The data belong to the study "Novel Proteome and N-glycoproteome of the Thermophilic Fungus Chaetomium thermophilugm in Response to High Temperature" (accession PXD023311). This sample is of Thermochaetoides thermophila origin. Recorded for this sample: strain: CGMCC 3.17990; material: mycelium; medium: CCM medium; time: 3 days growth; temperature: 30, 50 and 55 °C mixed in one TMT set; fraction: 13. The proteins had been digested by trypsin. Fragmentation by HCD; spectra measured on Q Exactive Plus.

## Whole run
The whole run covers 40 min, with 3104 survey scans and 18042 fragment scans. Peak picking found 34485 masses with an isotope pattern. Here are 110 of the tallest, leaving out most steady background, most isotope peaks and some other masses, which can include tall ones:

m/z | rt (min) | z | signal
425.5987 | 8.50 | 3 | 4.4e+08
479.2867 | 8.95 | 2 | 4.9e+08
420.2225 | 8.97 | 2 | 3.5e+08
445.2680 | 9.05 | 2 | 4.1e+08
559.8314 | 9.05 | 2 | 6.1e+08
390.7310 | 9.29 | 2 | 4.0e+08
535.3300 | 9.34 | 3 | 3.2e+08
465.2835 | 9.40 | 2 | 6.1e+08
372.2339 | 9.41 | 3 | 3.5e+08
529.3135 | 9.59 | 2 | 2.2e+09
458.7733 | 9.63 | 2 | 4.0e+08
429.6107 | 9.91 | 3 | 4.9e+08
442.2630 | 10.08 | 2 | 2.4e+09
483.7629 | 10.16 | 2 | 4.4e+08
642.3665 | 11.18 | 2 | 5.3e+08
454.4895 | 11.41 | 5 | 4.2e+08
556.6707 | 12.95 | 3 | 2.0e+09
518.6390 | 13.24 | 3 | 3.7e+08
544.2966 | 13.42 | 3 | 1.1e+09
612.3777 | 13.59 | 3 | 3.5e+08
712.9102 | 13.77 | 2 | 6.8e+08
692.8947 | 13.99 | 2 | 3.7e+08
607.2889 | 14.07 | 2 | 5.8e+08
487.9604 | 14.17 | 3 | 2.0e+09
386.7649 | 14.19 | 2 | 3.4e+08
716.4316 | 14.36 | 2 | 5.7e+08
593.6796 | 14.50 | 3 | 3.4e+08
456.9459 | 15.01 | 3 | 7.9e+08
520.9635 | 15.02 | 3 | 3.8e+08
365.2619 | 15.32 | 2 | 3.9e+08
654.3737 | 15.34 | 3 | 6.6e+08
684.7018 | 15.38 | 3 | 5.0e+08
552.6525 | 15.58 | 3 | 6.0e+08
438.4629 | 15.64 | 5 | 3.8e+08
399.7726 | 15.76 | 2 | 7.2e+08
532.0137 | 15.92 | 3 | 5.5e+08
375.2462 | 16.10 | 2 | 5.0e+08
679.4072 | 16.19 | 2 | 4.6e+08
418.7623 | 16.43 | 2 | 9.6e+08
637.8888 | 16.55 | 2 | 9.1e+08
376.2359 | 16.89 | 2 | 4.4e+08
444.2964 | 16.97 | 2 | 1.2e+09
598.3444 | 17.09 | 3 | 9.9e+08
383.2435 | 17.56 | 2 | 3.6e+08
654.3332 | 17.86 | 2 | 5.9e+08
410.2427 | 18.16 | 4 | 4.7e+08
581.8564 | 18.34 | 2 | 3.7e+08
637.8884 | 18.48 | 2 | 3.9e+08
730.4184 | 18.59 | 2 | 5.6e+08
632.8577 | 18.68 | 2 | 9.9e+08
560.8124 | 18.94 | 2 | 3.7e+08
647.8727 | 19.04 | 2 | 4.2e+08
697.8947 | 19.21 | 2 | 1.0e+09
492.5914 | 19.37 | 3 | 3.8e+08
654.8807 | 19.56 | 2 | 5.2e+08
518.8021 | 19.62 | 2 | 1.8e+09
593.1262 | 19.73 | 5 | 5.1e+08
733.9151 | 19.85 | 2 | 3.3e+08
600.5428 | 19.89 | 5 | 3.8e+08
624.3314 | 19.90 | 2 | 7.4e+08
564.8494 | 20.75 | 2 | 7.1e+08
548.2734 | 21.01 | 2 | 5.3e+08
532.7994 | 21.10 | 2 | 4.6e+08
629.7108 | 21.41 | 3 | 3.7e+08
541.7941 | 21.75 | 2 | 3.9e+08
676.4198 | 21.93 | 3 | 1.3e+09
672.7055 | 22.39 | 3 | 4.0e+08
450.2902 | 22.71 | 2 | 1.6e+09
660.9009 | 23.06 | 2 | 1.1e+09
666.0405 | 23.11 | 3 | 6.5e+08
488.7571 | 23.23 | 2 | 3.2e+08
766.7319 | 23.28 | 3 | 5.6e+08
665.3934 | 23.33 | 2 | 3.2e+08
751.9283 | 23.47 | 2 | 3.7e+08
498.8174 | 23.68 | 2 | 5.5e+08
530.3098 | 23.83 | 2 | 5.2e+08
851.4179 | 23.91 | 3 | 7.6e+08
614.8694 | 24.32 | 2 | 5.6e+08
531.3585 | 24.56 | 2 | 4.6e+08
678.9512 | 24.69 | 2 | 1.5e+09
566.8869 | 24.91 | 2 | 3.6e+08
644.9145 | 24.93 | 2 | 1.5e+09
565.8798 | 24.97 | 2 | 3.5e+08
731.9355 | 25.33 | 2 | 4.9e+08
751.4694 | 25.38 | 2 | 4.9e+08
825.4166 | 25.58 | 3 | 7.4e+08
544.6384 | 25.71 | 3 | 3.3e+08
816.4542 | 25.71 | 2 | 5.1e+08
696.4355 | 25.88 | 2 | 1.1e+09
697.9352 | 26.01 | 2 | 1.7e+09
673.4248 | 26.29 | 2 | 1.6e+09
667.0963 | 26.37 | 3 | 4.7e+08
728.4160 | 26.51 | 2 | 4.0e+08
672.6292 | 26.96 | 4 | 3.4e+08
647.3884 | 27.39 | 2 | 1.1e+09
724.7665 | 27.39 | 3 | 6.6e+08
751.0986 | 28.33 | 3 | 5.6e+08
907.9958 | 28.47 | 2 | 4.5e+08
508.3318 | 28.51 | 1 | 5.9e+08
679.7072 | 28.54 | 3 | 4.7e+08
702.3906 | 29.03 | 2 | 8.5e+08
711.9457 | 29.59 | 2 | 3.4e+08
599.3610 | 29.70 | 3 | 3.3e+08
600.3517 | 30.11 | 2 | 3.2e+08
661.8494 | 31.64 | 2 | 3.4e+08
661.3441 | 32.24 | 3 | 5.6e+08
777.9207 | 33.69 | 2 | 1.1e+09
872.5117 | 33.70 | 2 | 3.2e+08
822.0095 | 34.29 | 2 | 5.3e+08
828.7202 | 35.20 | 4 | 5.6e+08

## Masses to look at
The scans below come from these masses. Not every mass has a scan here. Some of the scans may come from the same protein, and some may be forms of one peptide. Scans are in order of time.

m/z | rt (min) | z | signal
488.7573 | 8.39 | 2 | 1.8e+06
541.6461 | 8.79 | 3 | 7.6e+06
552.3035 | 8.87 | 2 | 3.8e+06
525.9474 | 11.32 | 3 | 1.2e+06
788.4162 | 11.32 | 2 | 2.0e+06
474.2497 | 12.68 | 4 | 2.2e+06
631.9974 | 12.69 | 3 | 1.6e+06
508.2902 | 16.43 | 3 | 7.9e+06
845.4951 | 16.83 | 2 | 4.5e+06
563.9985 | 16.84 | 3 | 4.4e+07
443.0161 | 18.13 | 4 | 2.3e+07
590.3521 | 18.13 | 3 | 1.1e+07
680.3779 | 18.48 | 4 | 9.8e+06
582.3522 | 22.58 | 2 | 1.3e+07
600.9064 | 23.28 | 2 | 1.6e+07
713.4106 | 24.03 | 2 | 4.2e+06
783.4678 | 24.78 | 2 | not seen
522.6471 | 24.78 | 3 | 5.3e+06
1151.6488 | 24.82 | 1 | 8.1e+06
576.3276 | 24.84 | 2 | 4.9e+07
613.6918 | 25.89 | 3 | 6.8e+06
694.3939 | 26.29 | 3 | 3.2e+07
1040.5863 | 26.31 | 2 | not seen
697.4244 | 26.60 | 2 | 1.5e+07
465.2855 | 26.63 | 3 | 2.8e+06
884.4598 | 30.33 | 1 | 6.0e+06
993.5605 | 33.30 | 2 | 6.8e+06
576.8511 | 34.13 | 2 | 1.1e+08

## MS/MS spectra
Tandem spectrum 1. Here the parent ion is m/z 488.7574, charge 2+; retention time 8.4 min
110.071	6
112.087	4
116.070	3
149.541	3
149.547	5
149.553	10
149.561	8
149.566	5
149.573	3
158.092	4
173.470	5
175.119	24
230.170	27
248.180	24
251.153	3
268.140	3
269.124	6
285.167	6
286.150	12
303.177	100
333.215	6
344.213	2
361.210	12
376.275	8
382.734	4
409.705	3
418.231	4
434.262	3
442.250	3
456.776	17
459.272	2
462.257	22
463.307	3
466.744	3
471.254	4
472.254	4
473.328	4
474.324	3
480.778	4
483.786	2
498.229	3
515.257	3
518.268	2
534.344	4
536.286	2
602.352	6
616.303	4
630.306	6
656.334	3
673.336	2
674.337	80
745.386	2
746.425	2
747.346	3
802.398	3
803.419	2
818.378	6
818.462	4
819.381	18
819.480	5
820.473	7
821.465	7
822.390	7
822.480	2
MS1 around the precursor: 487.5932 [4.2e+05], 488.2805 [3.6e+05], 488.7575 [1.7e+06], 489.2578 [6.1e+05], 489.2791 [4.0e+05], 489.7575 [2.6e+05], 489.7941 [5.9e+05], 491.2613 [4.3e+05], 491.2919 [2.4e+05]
Sequence: unidentified

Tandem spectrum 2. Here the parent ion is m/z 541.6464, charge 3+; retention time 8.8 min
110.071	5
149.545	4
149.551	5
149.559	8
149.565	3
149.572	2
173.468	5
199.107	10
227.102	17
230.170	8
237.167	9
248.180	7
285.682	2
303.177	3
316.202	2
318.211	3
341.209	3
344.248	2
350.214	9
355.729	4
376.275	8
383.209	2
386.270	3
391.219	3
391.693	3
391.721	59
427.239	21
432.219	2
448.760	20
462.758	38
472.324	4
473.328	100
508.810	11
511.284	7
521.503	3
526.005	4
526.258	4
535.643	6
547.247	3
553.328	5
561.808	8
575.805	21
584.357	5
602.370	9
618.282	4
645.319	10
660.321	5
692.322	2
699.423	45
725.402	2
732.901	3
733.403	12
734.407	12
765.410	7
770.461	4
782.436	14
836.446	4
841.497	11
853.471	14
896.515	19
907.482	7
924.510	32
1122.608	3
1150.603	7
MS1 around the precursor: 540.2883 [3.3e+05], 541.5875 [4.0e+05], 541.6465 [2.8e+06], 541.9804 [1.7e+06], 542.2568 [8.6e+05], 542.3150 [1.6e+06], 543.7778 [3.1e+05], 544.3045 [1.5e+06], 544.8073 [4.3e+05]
Sequence: [+229.1629]-RPSPDAAPEPK[+229.1629] - 99%
Ions assigned:
199.107 internal PE-CO
227.102 internal PE
230.170 cleaved tag
237.167 y2 2+
285.682 b3 2+
341.209 y4-H2O 2+
350.214 y4 2+
376.275 y1
383.209 b5-NH3 2+
386.270 b1
391.721 b5 2+
427.239 b6 2+
462.758 b7 2+
473.328 y2
511.284 b8 2+
535.643 prec-H2O 3+
553.328 b3-NH3
561.808 y9-H2O 2+
575.805 b9 2+
584.357 y3-H2O
602.370 y3
699.423 y4
765.410 b5-NH3
770.461 y5
782.436 b5
836.446 b6-NH3
841.497 y6
853.471 b6
896.515 a7
907.482 b7-NH3
924.510 b7
1122.608 a9
1150.603 b9

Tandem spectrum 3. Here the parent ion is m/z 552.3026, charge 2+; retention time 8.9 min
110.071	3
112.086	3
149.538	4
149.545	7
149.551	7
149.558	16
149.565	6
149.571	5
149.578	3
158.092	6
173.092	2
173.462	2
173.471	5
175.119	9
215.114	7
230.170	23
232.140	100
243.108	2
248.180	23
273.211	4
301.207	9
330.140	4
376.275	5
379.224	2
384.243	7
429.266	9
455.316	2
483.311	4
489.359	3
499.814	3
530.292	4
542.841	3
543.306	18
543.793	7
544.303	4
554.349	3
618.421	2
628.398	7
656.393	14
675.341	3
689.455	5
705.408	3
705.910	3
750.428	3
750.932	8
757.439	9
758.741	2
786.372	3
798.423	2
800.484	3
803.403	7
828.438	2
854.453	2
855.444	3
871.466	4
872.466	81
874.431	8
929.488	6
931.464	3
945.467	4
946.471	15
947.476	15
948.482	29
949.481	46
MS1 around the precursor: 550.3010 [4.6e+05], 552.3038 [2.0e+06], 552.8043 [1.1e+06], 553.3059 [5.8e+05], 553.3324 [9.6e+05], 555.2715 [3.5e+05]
Sequence: [+229.1629]-AQNITDGR - 99%
Ions assigned:
112.086 R-NH3 immonium
158.092 y1-NH3
175.119 y1
215.114 y2-NH3
230.170 cleaved tag
232.140 y2
243.108 internal QN
273.211 a1
301.207 b1
330.140 y3-NH3
429.266 b2
543.306 b3
543.793 prec-NH3 2+
628.398 a4
656.393 b4
675.341 y6
757.439 b5
786.372 y7-NH3
803.403 y7
854.453 b6-H2O
855.444 b6-NH3
872.466 b6
929.488 b7

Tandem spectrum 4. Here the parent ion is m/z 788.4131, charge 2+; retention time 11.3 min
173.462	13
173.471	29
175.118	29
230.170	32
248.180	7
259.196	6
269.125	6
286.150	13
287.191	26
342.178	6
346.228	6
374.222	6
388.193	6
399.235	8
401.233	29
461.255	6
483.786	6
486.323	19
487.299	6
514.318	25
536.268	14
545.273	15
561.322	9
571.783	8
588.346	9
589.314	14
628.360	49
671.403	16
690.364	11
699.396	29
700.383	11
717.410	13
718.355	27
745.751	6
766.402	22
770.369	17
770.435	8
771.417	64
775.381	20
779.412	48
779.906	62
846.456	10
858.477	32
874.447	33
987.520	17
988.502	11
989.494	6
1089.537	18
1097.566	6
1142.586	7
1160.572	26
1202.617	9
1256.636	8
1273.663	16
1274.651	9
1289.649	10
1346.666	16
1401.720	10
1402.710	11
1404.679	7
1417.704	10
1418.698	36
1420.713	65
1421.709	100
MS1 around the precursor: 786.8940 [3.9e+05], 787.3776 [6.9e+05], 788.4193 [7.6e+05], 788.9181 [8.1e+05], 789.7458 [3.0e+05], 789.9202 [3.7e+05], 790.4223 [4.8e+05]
Sequence: [+229.1629]-GSSQEGVNTALQR - 99%
Ions assigned:
175.118 y1
230.170 cleaved tag
259.196 a1
286.150 y2-NH3
287.191 b1
346.228 a2
374.222 b2
399.235 y3-NH3
401.233 y7 2+
461.255 b3
487.299 y4
561.322 a4
588.346 y5
589.314 b4
690.364 a5
718.355 b5
775.381 b6
779.412 prec-H2O 2+
779.906 prec-NH3 2+
846.456 a7
858.477 y8
874.447 b7
987.520 y9
988.502 b8
1089.537 b9
1097.566 y10-H2O
1160.572 b10
1202.617 y11
1256.636 b11-NH3
1273.663 b11
1289.649 y12
1401.720 b12

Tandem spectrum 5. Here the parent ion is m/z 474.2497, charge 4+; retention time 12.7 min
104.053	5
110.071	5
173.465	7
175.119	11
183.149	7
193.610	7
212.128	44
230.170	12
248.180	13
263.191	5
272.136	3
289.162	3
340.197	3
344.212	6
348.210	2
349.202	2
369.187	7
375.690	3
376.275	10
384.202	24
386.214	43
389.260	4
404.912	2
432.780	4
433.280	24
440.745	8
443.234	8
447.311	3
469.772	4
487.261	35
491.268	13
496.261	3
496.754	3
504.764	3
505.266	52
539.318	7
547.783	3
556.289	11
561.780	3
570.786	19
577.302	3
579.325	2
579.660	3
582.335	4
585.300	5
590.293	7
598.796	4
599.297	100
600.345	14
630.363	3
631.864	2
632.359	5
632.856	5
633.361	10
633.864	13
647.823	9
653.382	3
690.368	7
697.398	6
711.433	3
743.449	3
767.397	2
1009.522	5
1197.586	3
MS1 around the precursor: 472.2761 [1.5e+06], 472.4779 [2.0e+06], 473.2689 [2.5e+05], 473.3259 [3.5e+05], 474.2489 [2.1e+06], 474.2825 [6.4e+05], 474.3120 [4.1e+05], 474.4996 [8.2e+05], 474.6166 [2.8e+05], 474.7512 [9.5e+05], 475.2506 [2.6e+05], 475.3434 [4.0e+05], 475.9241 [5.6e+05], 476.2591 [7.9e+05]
Sequence: [+229.1629]-RHEDLEMGPITPNR - 99%
Ions assigned:
104.053 M immonium
110.071 H immonium
175.119 y1
193.610 y3 2+
230.170 cleaved tag
272.136 y2-NH3
289.162 y2
340.197 y6-H2O 2+
349.202 y6 2+
369.187 y3-NH3
375.690 b4-NH3 2+
384.202 b4 2+
386.214 y3
440.745 b5 2+
443.234 y8 2+
487.261 y4
496.261 b6-H2O 2+
496.754 b6-NH3 2+
505.266 b6 2+
561.780 b7-H2O 2+
570.786 b7 2+
582.335 y5-H2O
590.293 b8-H2O 2+
599.297 b8 2+
600.345 y5
647.823 b9 2+
697.398 y6
767.397 b4
1009.522 b6
1197.586 b8

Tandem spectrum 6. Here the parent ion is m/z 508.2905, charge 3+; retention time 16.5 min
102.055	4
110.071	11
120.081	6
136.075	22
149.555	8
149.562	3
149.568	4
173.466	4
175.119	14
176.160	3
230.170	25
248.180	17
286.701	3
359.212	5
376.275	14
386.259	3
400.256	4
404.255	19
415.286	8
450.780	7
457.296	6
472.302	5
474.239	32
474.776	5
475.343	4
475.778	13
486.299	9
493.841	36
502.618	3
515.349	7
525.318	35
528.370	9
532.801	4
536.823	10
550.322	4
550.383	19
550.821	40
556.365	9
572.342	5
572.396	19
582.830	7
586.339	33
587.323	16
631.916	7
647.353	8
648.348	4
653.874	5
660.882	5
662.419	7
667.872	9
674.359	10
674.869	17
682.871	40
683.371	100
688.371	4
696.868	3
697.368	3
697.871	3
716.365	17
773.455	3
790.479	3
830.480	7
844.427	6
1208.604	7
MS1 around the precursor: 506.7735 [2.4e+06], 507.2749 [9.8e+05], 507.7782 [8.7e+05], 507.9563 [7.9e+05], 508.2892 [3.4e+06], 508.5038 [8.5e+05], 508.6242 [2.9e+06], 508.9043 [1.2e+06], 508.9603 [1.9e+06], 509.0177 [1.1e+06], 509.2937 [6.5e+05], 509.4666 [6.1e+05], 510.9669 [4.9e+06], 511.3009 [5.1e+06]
Sequence: [+229.1629]-EDIEQFK[+229.1629]R - 90%
Ions assigned:
102.055 E immonium
120.081 F immonium
175.119 y1
230.170 cleaved tag
359.212 b1
404.255 y4 2+
474.239 b2
502.618 prec-NH3 3+
515.349 y2-NH3
525.318 y6 2+
582.830 y7 2+
587.323 b3
662.419 y3-NH3
688.371 a4
716.365 b4
790.479 y4-NH3
844.427 b5

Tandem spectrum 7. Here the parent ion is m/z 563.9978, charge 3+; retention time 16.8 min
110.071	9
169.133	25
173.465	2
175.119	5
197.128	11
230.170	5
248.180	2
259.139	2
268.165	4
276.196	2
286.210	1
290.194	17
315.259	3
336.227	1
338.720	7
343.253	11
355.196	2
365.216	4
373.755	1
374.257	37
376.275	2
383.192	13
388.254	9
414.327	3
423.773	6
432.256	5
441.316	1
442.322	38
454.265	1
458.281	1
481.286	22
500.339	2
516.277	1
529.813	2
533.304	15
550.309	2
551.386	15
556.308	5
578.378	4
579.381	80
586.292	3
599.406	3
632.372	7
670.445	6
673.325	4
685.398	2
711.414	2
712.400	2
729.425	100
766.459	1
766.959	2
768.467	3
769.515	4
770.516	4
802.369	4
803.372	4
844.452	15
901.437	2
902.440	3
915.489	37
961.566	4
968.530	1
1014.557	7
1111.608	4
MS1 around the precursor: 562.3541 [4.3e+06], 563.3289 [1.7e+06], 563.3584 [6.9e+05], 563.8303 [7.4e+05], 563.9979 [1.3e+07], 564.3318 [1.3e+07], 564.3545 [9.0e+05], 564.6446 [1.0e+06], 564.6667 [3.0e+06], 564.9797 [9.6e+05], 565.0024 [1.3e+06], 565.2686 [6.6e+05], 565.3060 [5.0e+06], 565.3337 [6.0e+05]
Sequence: [+229.1629]-LVHPVADPVTGVTR - 99%
Ions assigned:
110.071 H immonium
169.133 internal PV-CO
175.119 y1
197.128 internal PV
230.170 cleaved tag
259.139 y2-NH3
268.165 internal PVA
290.194 b3 2+
315.259 a1
338.720 b4 2+
343.253 b1
355.196 internal PVTG
365.216 y7 2+
383.192 internal PVAD
388.254 b5 2+
414.327 a2
423.773 b6 2+
432.256 y4
442.322 b2
454.265 internal PVTGV
481.286 b7 2+
516.277 y5-NH3
529.813 b8 2+
533.304 y5
551.386 a3
556.308 y11 2+
579.381 b3
632.372 y6
711.414 y7-H2O
712.400 y7-NH3
729.425 y7
844.452 y8
915.489 y9
961.566 b7
1014.557 y10
1111.608 y11

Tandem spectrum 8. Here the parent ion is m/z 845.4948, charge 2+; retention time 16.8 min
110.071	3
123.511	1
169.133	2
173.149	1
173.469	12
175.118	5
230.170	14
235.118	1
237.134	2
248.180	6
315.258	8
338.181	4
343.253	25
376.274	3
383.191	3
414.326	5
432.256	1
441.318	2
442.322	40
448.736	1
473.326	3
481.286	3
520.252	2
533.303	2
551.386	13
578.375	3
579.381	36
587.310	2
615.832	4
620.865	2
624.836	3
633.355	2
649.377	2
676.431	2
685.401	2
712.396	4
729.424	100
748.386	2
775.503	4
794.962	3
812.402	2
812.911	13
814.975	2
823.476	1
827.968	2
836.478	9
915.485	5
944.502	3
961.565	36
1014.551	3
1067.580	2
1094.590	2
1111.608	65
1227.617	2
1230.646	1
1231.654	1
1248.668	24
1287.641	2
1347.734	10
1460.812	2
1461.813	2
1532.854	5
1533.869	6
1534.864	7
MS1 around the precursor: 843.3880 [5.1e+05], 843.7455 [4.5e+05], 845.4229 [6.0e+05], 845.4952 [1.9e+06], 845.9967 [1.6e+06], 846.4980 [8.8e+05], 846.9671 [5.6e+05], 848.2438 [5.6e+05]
Same neutral mass as scan 7, in a different charge state and at about the same time. The peaks in common include that scan's b7 2+, y1, y4, y5, y7, y9, y10 and y11.
Sequence: [+229.1629]-LVHPVADPVTGVTR - 99%
Ions assigned:
110.071 H immonium
175.118 y1
230.170 cleaved tag
235.118 internal HP
237.134 internal VH
315.258 a1
343.253 b1
383.191 internal PVAD
414.326 a2
432.256 y4
442.322 b2
481.286 b7 2+
533.303 y5
551.386 a3
579.381 b3
615.832 y12-H2O 2+
620.865 b10-H2O 2+
624.836 y12 2+
649.377 b11-H2O 2+
676.431 b4
712.396 y7-NH3
729.424 y7
775.503 b5
915.485 y9
961.565 b7
1014.551 y10
1094.590 y11-NH3
1111.608 y11
1230.646 y12-H2O
1231.654 y12-H2O isotope
1248.668 y12
1347.734 y13

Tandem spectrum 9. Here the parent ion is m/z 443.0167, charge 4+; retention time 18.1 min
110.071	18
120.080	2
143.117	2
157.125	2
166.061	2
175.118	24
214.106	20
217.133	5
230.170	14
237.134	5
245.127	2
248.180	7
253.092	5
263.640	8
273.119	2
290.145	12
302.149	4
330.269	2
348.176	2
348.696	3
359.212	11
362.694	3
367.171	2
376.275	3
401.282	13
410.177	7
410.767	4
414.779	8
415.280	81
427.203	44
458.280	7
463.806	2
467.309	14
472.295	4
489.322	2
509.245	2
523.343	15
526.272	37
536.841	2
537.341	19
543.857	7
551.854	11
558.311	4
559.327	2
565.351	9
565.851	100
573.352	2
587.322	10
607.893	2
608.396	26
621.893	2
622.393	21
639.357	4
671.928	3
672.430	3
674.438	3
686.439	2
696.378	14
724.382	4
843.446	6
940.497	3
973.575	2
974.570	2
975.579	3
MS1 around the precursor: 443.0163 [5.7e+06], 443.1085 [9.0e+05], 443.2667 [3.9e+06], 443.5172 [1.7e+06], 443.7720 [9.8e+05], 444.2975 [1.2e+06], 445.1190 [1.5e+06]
Sequence: [+229.1629]-ELK[+229.1629]PFGIVHDR - 99%
Ions assigned:
110.071 H immonium
120.080 F immonium
175.118 y1
214.106 y3 2+
217.133 internal PF-CO
230.170 cleaved tag
237.134 internal VH
245.127 internal PF
253.092 internal HD
263.640 y4 2+
273.119 y2-NH3
290.145 y2
302.149 internal PFG
348.696 y6 2+
359.212 b1
410.177 y3-NH3
415.280 b3 2+
427.203 y3
463.806 b4 2+
472.295 b2
509.245 y4-NH3
526.272 y4
537.341 b5 2+
565.851 b6 2+
622.393 b7 2+
639.357 y5
671.928 b8 2+
672.430 b8 2+ isotope
696.378 y6
843.446 y7
940.497 y8

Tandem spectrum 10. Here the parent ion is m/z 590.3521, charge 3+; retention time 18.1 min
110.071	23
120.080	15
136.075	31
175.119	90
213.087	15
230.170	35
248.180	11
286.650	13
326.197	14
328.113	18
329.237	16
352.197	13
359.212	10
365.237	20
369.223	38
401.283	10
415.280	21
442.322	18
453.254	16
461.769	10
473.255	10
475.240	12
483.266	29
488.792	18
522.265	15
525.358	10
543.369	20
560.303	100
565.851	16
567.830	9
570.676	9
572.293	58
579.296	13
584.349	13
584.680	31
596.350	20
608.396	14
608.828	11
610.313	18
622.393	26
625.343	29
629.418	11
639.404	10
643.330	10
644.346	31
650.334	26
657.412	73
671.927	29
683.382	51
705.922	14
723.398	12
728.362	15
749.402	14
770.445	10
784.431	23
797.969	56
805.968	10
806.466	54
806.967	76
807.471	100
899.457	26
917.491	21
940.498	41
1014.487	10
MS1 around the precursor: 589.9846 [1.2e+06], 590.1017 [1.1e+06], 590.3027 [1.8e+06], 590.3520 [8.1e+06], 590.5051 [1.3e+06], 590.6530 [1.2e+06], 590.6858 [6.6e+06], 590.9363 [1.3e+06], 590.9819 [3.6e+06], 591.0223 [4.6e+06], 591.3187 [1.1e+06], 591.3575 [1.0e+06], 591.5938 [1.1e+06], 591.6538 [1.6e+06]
The same neutral mass as scan 9, in a different charge state and at about the same time. The peaks in common include that scan's b1, b3 2+, b6 2+, b7 2+, b8 2+, y1 and y8.
Sequence: [+229.1629]-ELK[+229.1629]PFGIVHDR - 99%
Ions assigned:
110.071 H immonium
120.080 F immonium
175.119 y1
230.170 cleaved tag
359.212 b1
415.280 b3 2+
565.851 b6 2+
584.349 prec-H2O 3+
584.680 prec-NH3 3+
622.393 b7 2+
671.927 b8 2+
705.922 y10 2+
797.969 b10 2+
940.498 y8

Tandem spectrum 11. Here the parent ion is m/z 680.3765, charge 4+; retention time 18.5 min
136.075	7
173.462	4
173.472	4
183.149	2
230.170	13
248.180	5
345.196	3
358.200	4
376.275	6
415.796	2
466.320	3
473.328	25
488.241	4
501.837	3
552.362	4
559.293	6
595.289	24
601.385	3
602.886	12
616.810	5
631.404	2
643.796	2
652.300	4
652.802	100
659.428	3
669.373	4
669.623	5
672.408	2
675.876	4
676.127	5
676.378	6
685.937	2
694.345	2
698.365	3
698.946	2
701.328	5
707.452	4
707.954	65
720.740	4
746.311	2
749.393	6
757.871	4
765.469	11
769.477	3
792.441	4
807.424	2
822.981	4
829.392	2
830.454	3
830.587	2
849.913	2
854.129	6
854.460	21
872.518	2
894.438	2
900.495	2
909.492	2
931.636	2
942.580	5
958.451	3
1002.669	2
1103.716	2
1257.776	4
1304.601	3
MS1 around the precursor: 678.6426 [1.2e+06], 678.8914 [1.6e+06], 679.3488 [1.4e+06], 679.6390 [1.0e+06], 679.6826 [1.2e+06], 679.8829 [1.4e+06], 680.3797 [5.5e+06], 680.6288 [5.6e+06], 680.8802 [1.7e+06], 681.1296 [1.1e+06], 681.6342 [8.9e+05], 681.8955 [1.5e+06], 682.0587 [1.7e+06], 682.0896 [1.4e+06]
Sequence: [+229.1629]-DVDRMEVDDPITTATK[+229.1629]PK[+229.1629] - 99%
Ions assigned:
230.170 cleaved tag
345.196 b1
358.200 b4 2+
376.275 y1
415.796 y3 2+
466.320 y4 2+
473.328 y2
488.241 b6 2+
501.837 y5 2+
552.362 y6 2+
559.293 b3
595.289 b8 2+
602.886 y7 2+
643.796 b9-H2O 2+
652.802 b9 2+
659.428 y8 2+
675.876 prec-H2O 4+
676.127 prec-NH3 4+
676.378 prec-NH3 4+ isotope
698.365 b4-NH3
698.946 y9-H2O 2+
701.328 b10 2+
707.954 y9 2+
720.740 y15 3+
749.393 b16 3+
757.871 b11 2+
765.469 y10 2+
822.981 y11 2+
830.587 y3
849.913 b13-H2O 2+
872.518 y12 2+
894.438 b14 2+
931.636 y4
958.451 b6-NH3
1002.669 y5
1103.716 y6
1304.601 b9

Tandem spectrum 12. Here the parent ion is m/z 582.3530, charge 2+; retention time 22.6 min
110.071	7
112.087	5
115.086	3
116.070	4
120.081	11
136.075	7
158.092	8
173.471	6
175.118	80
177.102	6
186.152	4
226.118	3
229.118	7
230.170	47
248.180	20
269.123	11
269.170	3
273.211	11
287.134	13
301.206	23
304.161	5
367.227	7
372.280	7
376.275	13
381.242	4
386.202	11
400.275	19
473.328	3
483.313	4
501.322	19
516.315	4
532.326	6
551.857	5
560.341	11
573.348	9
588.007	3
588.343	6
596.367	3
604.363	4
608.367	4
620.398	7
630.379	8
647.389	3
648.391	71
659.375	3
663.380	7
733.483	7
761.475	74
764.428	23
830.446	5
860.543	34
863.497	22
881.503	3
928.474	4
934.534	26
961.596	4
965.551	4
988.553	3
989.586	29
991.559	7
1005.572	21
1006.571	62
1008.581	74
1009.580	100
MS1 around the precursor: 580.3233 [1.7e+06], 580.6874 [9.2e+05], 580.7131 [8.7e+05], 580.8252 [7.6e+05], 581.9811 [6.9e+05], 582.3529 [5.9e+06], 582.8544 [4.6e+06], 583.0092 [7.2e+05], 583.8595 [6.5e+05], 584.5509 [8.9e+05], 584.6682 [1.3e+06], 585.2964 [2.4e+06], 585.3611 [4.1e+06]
Sequence: [+229.1629]-AVTFIVER - 99%
Ions assigned:
112.087 R-NH3 immonium
120.081 F immonium
158.092 y1-NH3
175.118 y1
229.118 internal VE
230.170 cleaved tag
273.211 a1
287.134 y2-NH3
301.206 b1
304.161 y2
372.280 a2
386.202 y3-NH3
400.275 b2
473.328 a3
483.313 b3-H2O
501.322 b3
516.315 y4
573.348 prec-H2O 2+
620.398 a4
630.379 b4-H2O
648.391 b4
663.380 y5
733.483 a5
761.475 b5
764.428 y6
860.543 b6
863.497 y7
961.596 a7
989.586 b7

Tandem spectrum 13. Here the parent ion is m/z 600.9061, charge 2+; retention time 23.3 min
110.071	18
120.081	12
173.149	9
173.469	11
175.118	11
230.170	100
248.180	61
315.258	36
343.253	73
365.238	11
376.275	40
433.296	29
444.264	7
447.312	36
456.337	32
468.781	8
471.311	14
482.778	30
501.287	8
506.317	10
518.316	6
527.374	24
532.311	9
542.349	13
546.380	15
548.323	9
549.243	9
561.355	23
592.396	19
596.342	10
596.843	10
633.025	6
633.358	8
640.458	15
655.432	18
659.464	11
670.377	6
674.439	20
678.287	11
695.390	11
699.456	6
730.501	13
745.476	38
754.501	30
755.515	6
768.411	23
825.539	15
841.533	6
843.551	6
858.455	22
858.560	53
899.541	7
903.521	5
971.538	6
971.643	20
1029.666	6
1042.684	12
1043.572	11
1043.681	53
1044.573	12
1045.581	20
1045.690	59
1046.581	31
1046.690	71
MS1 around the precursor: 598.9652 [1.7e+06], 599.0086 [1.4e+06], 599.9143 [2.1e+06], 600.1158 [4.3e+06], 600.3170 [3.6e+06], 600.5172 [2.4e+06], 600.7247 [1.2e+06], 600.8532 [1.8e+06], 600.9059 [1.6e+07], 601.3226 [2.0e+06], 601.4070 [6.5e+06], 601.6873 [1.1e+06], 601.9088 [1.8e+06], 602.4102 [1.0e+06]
Sequence: [+229.1629]-LQALVAK[+229.1629] - 75% or [+229.1629]-LIALNAK[+229.1629] - 10%
The fragments do not clearly separate these candidates.
Ions assigned, taking the likeliest candidate:
230.170 cleaved tag
315.258 a1
343.253 b1
376.275 y1
447.312 y2
471.311 b2
542.349 b3
546.380 y3
592.396 prec-NH3 2+
655.432 b4
659.464 y4
730.501 y5
754.501 b5
825.539 b6
841.533 y6-NH3
858.560 y6

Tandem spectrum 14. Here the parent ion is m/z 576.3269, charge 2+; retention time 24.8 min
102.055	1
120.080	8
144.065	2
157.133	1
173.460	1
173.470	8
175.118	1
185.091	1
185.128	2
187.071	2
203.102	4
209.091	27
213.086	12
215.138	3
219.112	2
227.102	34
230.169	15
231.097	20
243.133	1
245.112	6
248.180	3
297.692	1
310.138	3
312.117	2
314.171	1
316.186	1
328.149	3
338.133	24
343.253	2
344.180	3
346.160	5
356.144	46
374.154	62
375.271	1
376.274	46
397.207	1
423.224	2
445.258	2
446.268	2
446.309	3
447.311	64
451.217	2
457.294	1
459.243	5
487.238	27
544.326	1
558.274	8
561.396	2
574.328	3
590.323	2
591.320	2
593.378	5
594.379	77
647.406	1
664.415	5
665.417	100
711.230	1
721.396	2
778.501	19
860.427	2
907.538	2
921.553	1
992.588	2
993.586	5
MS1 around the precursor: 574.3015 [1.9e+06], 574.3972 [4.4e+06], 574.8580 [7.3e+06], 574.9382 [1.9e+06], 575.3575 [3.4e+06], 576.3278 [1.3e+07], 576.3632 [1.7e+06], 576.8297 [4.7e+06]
Sequence: [+42.0106]-TTEIAFAK[+229.1629] - 99%
Ions assigned:
102.055 E immonium
120.080 F immonium
144.065 b1
157.133 internal IA-CO
185.128 internal IA
203.102 internal TE-CO
213.086 internal TE-H2O
215.138 internal EI-CO
219.112 internal AF
227.102 b2-H2O
230.169 cleaved tag
231.097 internal TE
243.133 internal EI
245.112 b2
314.171 internal EIA
344.180 internal TEI
346.160 a3
356.144 b3-H2O
374.154 b3
376.274 y1
447.311 y2
459.243 a4
487.238 b4
558.274 b5
594.379 y3
647.406 y4-H2O
665.417 y4
778.501 y5
907.538 y6

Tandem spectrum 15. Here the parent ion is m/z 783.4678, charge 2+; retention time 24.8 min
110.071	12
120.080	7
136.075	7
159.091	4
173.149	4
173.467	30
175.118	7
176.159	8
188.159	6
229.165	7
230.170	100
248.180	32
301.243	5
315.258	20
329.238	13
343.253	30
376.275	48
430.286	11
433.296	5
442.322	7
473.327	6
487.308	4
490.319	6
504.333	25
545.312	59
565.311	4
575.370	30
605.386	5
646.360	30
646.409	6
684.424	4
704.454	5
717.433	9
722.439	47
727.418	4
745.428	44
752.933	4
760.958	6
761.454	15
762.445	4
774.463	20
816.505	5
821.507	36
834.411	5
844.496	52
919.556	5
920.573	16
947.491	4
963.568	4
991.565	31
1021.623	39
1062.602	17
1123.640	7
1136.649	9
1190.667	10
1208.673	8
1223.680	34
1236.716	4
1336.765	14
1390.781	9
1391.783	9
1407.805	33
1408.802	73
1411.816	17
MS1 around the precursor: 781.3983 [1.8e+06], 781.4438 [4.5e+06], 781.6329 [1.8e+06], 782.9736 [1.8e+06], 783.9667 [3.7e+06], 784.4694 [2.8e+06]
Sequence: [+229.1629]-LSDTVVFAQK[+229.1629] - 99%
Ions assigned:
120.080 F immonium
230.170 cleaved tag
315.258 a1
343.253 b1
376.275 y1
430.286 b2
487.308 y2-NH3
504.333 y2
545.312 b3
575.370 y3
646.360 b4
717.433 a5
722.439 y4
727.418 b5-H2O
745.428 b5
774.463 prec-H2O 2+
816.505 a6
821.507 y5
844.496 b6
920.573 y6
963.568 a7
991.565 b7
1021.623 y7
1062.602 b8
1136.649 y8
1190.667 b9
1223.680 y9

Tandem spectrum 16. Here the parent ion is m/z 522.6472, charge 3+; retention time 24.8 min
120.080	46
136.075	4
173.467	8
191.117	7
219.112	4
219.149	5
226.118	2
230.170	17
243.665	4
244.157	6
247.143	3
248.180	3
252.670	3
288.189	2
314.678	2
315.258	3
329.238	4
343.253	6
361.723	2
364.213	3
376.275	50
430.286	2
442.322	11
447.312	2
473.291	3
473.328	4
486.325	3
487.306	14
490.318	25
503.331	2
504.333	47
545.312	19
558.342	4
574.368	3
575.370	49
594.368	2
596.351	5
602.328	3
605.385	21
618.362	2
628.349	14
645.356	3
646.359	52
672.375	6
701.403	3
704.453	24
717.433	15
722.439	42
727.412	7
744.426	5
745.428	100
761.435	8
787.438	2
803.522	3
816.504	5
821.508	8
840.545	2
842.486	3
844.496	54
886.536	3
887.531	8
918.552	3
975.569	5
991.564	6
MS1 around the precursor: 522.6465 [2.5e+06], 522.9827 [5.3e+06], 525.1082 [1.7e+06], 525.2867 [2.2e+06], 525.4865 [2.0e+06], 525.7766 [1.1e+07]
The same neutral mass as scan 15, at another charge and at about the same time. Recurring here: that scan's b5, b6, b7, y1, y2, y3, y4 and y5.
Sequence: [+229.1629]-LSDTVVFAQK[+229.1629] - 99%
Ions assigned:
120.080 F immonium
191.117 internal FA-CO
219.112 internal FA
219.149 internal VF-CO
230.170 cleaved tag
244.157 y2-NH3 2+
247.143 internal VF
252.670 y2 2+
288.189 y3 2+
315.258 a1
343.253 b1
361.723 y4 2+
376.275 y1
430.286 b2
486.325 y2-H2O
487.306 y2-NH3
504.333 y2
545.312 b3
558.342 y3-NH3
575.370 y3
618.362 a4
628.349 b4-H2O
646.359 b4
717.433 a5
722.439 y4
727.412 b5-H2O
745.428 b5
816.504 a6
821.508 y5
844.496 b6
991.564 b7
Apparently also in the isolation window: [+229.1629]-VIYVVDGVNK[+229.1629] (3+, m/z 521.99): b2 442.322, y2 490.318, b3 605.385, b4 704.453, y5 761.435, b5 803.522, b6 918.552, b7 975.569

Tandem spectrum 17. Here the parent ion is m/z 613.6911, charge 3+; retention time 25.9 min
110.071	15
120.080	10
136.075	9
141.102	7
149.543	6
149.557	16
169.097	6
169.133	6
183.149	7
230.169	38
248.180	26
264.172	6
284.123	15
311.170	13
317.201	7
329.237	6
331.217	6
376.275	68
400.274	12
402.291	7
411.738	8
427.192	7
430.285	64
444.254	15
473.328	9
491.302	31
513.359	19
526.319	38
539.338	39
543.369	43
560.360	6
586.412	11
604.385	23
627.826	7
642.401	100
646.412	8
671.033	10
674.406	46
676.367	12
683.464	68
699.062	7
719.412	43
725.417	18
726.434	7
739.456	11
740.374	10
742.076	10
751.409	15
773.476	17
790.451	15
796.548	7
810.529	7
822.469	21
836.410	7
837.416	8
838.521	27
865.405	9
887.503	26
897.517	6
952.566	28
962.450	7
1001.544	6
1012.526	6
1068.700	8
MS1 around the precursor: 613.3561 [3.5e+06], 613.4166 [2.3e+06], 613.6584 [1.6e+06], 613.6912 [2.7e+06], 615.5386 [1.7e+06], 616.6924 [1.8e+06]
Sequence: [+229.1629]-VALEPVNPADLDK[+229.1629] - 99%
Ions assigned:
230.169 cleaved tag
284.123 internal PAD
311.170 internal PVN
329.237 b1
376.275 y1
400.274 b2
444.254 y6 2+
491.302 y2
513.359 b3
604.385 y3
642.401 b4
719.412 y4
739.456 b5
790.451 y5
810.529 a6
838.521 b6
887.503 y6
952.566 b7
1001.544 y7
Apparently also in the isolation window: [+229.1629]-SLLPPLK[+229.1629] (2+, m/z 613.42): b2 430.285, b3 543.369, y3 586.412, y4 683.464, y5 796.548

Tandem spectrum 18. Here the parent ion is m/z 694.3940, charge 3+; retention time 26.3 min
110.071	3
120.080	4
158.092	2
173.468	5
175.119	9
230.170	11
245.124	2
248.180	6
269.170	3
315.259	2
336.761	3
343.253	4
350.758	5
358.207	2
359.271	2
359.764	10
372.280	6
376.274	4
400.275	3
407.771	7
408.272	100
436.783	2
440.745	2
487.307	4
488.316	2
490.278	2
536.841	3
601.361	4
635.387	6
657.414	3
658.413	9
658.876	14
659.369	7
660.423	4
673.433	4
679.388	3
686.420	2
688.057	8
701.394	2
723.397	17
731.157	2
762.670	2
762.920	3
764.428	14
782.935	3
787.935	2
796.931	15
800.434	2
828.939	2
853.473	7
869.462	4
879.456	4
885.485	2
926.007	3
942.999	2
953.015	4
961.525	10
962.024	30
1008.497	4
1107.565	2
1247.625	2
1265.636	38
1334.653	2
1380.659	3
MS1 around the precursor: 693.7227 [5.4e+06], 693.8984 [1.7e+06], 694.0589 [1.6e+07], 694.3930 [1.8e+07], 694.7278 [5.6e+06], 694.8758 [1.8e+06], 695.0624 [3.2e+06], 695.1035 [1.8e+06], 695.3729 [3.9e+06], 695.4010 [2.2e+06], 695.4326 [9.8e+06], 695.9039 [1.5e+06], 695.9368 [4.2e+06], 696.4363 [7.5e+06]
Sequence: [+229.1629]-LK[+229.1629]N[+0.9840]GTVEDEFLLSR via the M+1 peak - 90%
Ions assigned:
120.080 F immonium
158.092 y1-NH3
175.119 y1
230.170 cleaved tag
245.124 y2-NH3
315.259 a1
343.253 b1
350.758 b2 2+
358.207 y3-NH3
408.272 b3 2+
436.783 b4 2+
487.307 b5 2+
488.316 y4
536.841 b6 2+
601.361 b7 2+
635.387 y5
658.876 b8 2+
688.057 prec-H2O 3+
723.397 b9 2+
764.428 y6
796.931 b10 2+
853.473 b11 2+
869.462 y13 2+
879.456 y7
1008.497 y8
1107.565 y9
1247.625 y11-H2O
1265.636 y11
1380.659 y12

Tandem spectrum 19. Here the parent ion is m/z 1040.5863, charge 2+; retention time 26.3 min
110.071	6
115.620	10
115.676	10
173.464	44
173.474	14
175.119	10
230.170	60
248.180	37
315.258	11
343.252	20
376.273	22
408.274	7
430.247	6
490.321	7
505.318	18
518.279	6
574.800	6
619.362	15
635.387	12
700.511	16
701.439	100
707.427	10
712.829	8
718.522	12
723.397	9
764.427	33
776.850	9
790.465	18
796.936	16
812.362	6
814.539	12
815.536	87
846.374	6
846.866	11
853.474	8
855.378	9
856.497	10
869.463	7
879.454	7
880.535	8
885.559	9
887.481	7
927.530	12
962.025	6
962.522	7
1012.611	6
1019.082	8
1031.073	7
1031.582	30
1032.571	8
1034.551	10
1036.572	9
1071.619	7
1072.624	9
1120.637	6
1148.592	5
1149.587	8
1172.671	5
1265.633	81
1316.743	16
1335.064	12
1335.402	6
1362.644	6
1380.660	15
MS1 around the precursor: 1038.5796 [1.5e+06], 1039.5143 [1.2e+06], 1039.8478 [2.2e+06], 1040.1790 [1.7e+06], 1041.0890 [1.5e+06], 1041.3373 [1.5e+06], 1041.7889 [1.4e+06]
Sequence: [+229.1629]-LK[+229.1629]N[+0.9840]GTVEDEFLLSR - 99%
Ions assigned:
175.119 y1
230.170 cleaved tag
315.258 a1
343.252 b1
635.387 y5
700.511 b2
723.397 b9 2+
764.427 y6
796.936 b10 2+
815.536 b3
853.474 b11 2+
869.463 y13 2+
879.454 y7
1031.582 prec-H2O 2+
1265.633 y11
1316.743 b8
1362.644 y12-H2O
1380.660 y12

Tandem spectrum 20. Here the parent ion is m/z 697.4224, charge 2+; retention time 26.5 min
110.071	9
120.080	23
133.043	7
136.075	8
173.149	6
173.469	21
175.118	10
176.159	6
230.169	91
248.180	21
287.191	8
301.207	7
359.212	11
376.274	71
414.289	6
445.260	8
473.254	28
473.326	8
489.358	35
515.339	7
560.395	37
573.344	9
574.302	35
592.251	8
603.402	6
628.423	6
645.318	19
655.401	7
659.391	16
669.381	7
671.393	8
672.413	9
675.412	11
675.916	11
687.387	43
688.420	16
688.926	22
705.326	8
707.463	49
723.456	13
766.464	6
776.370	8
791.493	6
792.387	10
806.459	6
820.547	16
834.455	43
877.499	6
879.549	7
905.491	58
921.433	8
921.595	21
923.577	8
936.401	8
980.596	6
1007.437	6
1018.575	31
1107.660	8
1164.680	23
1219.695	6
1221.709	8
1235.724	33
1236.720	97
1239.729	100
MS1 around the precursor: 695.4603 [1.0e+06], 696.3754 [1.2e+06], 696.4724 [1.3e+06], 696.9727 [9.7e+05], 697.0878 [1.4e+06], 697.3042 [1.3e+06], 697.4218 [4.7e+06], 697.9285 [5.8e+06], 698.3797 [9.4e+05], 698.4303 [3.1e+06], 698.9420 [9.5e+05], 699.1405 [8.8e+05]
Sequence: [+229.1629]-GGETIFALK[+229.1629] - 99%
Ions assigned:
120.080 F immonium
230.169 cleaved tag
287.191 b1
376.274 y1
445.260 a3
473.254 b3
489.358 y2
560.395 y3
574.302 b4
659.391 a5
669.381 b5-H2O
687.387 b5
688.420 prec-H2O 2+
688.926 prec-H2O 2+ isotope
707.463 y4
806.459 a6
820.547 y5
834.455 b6
877.499 a7
905.491 b7
921.595 y6
1018.575 b8
1107.660 y8
Apparently also in the isolation window: [+229.1629]-ELTVYALK[+229.1629] (2+, m/z 697.93): b3 573.344, b4 672.413, y4 723.456, y6 923.577

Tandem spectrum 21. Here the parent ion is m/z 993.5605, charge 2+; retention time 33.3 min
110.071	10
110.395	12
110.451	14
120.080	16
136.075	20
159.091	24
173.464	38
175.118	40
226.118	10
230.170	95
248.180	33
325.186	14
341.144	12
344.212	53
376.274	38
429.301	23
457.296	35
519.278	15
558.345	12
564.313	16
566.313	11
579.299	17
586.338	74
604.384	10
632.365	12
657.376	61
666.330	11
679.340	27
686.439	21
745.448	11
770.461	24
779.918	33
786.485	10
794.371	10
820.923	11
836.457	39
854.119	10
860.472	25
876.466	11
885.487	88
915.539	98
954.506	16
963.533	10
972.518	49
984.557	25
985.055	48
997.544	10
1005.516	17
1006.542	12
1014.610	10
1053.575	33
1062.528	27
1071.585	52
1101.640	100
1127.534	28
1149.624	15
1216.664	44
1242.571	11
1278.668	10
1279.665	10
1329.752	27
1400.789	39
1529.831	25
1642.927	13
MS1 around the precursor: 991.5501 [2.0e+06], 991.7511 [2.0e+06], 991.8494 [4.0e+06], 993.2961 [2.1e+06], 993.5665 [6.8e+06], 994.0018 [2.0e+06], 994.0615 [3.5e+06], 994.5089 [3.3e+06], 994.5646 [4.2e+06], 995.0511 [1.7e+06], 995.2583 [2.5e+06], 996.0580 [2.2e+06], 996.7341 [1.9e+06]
Sequence: [+229.1629]-NLEALDSVPAGVVFGIR - 99%
Ions assigned:
120.080 F immonium
175.118 y1
226.118 internal PAG
230.170 cleaved tag
325.186 internal VPAG
344.212 b1
429.301 a2
457.296 b2
558.345 a3
586.338 b3
657.376 b4
770.461 b5
885.487 b6
915.539 y9
954.506 b7-H2O
972.518 b7
984.557 prec-H2O 2+
985.055 prec-NH3 2+
1014.610 y10
1053.575 b8-H2O
1071.585 b8
1101.640 y11
1216.664 y12
1279.665 b11-NH3
1329.752 y13
1400.789 y14
1529.831 y15
1642.927 y16

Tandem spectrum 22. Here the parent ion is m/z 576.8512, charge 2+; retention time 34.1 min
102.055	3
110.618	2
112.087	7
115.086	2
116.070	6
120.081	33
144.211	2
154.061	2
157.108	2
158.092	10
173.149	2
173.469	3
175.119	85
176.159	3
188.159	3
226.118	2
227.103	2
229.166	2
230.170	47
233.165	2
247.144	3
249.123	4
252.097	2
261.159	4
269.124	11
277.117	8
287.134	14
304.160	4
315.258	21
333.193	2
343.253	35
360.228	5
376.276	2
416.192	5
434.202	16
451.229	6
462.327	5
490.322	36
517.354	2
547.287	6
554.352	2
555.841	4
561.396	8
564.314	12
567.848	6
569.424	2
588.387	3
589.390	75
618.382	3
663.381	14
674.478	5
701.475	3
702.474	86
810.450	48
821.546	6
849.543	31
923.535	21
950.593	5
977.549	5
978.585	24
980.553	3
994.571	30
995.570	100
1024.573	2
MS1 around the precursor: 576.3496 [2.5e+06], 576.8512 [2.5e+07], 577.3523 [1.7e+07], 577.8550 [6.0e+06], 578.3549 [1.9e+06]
Sequence: [+229.1629]-LFVLFER - 99%
Ions assigned:
102.055 E immonium
112.087 R-NH3 immonium
120.081 F immonium
157.108 y1-H2O
158.092 y1-NH3
175.119 y1
230.170 cleaved tag
233.165 internal LF-CO
247.144 internal FV
249.123 internal FE-CO
261.159 internal LF
277.117 internal FE
287.134 y2-NH3
304.160 y2
315.258 a1
343.253 b1
360.228 internal FVL
434.202 y3-NH3
451.229 y3
462.327 a2
490.322 b2
547.287 y4-NH3
561.396 a3
564.314 y4
567.848 prec-H2O 2+
589.390 b3
663.381 y5
674.478 a4
702.474 b4
810.450 y6
821.546 a5
849.543 b5
950.593 a6
978.585 b6

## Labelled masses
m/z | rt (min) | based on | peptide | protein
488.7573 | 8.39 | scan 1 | unassigned | -
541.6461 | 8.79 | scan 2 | [+229.1629]-RPSPDAAPEPK[+229.1629] | Ribosome assembly protein 1 (G0S6U8)
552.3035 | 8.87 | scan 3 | [+229.1629]-AQNITDGR | Uncharacterized protein (G0S2D1)
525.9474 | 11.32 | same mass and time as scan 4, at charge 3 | [+229.1629]-GSSQEGVNTALQR | Uncharacterized protein (G0S2D1)
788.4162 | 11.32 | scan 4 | [+229.1629]-GSSQEGVNTALQR | Uncharacterized protein (G0S2D1)
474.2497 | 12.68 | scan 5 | [+229.1629]-RHEDLEMGPITPNR | KOW domain-containing protein (G0S1H9)
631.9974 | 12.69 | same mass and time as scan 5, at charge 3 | [+229.1629]-RHEDLEMGPITPNR | KOW domain-containing protein (G0S1H9)
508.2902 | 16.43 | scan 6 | [+229.1629]-EDIEQFK[+229.1629]R | NADH:flavin oxidoreductase/NADH oxidase N-terminal domain-containing protein (G0S9V6)
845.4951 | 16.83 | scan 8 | [+229.1629]-LVHPVADPVTGVTR | KOW domain-containing protein (G0S1H9)
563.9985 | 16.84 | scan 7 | [+229.1629]-LVHPVADPVTGVTR | KOW domain-containing protein (G0S1H9)
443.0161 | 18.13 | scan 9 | [+229.1629]-ELK[+229.1629]PFGIVHDR | KOW domain-containing protein (G0S1H9)
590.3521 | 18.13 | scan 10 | [+229.1629]-ELK[+229.1629]PFGIVHDR | KOW domain-containing protein (G0S1H9)
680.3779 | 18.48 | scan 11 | [+229.1629]-DVDRMEVDDPITTATK[+229.1629]PK[+229.1629] | Ubiquitin-like domain-containing protein (G0RYB1)
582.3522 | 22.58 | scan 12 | [+229.1629]-AVTFIVER | Methylenetetrahydrofolate reductase-like protein (G0SG99)
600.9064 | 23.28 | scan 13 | [+229.1629]-LQALVAK[+229.1629] (uncertain) | -
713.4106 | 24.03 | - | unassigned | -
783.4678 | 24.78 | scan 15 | [+229.1629]-LSDTVVFAQK[+229.1629] | NADH:flavin oxidoreductase/NADH oxidase N-terminal domain-containing protein (G0S9V6)
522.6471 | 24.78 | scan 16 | [+229.1629]-LSDTVVFAQK[+229.1629] | NADH:flavin oxidoreductase/NADH oxidase N-terminal domain-containing protein (G0S9V6)
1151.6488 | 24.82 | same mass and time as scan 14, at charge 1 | [+42.0106]-TTEIAFAK[+229.1629] | Ubiquitin-like domain-containing protein (G0RYB1)
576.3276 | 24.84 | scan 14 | [+42.0106]-TTEIAFAK[+229.1629] | Ubiquitin-like domain-containing protein (G0RYB1)
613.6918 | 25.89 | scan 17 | [+229.1629]-VALEPVNPADLDK[+229.1629] | Ribosome assembly protein 1 (G0S6U8)
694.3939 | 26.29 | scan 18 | [+229.1629]-LK[+229.1629]N[+0.9840]GTVEDEFLLSR via the M+1 peak | Guanine nucleotide exchange factor synembryn-like protein (G0SCZ0)
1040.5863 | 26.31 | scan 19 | [+229.1629]-LK[+229.1629]N[+0.9840]GTVEDEFLLSR | Guanine nucleotide exchange factor synembryn-like protein (G0SCZ0)
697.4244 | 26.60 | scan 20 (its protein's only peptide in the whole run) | [+229.1629]-GGETIFALK[+229.1629] | Protein kinase domain-containing protein (G0SHN5) (rests on one peptide)
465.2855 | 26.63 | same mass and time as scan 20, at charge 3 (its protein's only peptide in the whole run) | [+229.1629]-GGETIFALK[+229.1629] | Protein kinase domain-containing protein (G0SHN5) (rests on one peptide)
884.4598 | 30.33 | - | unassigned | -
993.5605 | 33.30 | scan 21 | [+229.1629]-NLEALDSVPAGVVFGIR | Ribosome assembly protein 1 (G0S6U8)
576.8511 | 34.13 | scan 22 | [+229.1629]-LFVLFER | Guanine nucleotide exchange factor synembryn-like protein (G0SCZ0)

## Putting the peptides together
- Scans 2, 17 and 21: 3 peptides of Ribosome assembly protein 1 (CTHT_0026940, G0S6U8, Chaetomium thermophilum). These scans cover residues 84-94, 562-578 and 615-627 of its 1090 residues.
- Scans 3 and 4: 2 peptides of Uncharacterized protein (CTHT_0016810, G0S2D1, Chaetomium thermophilum). These scans cover residues 242-254 and 331-338 of its 369 residues.
- Scans 5, 7, 8, 9 and 10: 3 peptides of KOW domain-containing protein (CTHT_0013660, G0S1H9, Chaetomium thermophilum). These scans cover residues 56-69, 184-197 and 203-213 of its 413 residues.
- Scans 6, 15 and 16: 2 peptides of NADH:flavin oxidoreductase/NADH oxidase N-terminal domain-containing protein (CTHT_0047330, G0S9V6, Chaetomium thermophilum). These scans cover residues 191-198 and 290-299 of its 424 residues.
- Scans 11 and 14: 2 peptides of Ubiquitin-like domain-containing protein (CTHT_0006060, G0RYB1, Chaetomium thermophilum). These scans cover residues 2-9 and 207-224 of its 273 residues.
- Scans 18, 19 and 22: 2 peptides of Guanine nucleotide exchange factor synembryn-like protein (CTHT_0058870, G0SCZ0, Chaetomium thermophilum). These scans cover residues 84-97 and 424-430 of its 463 residues.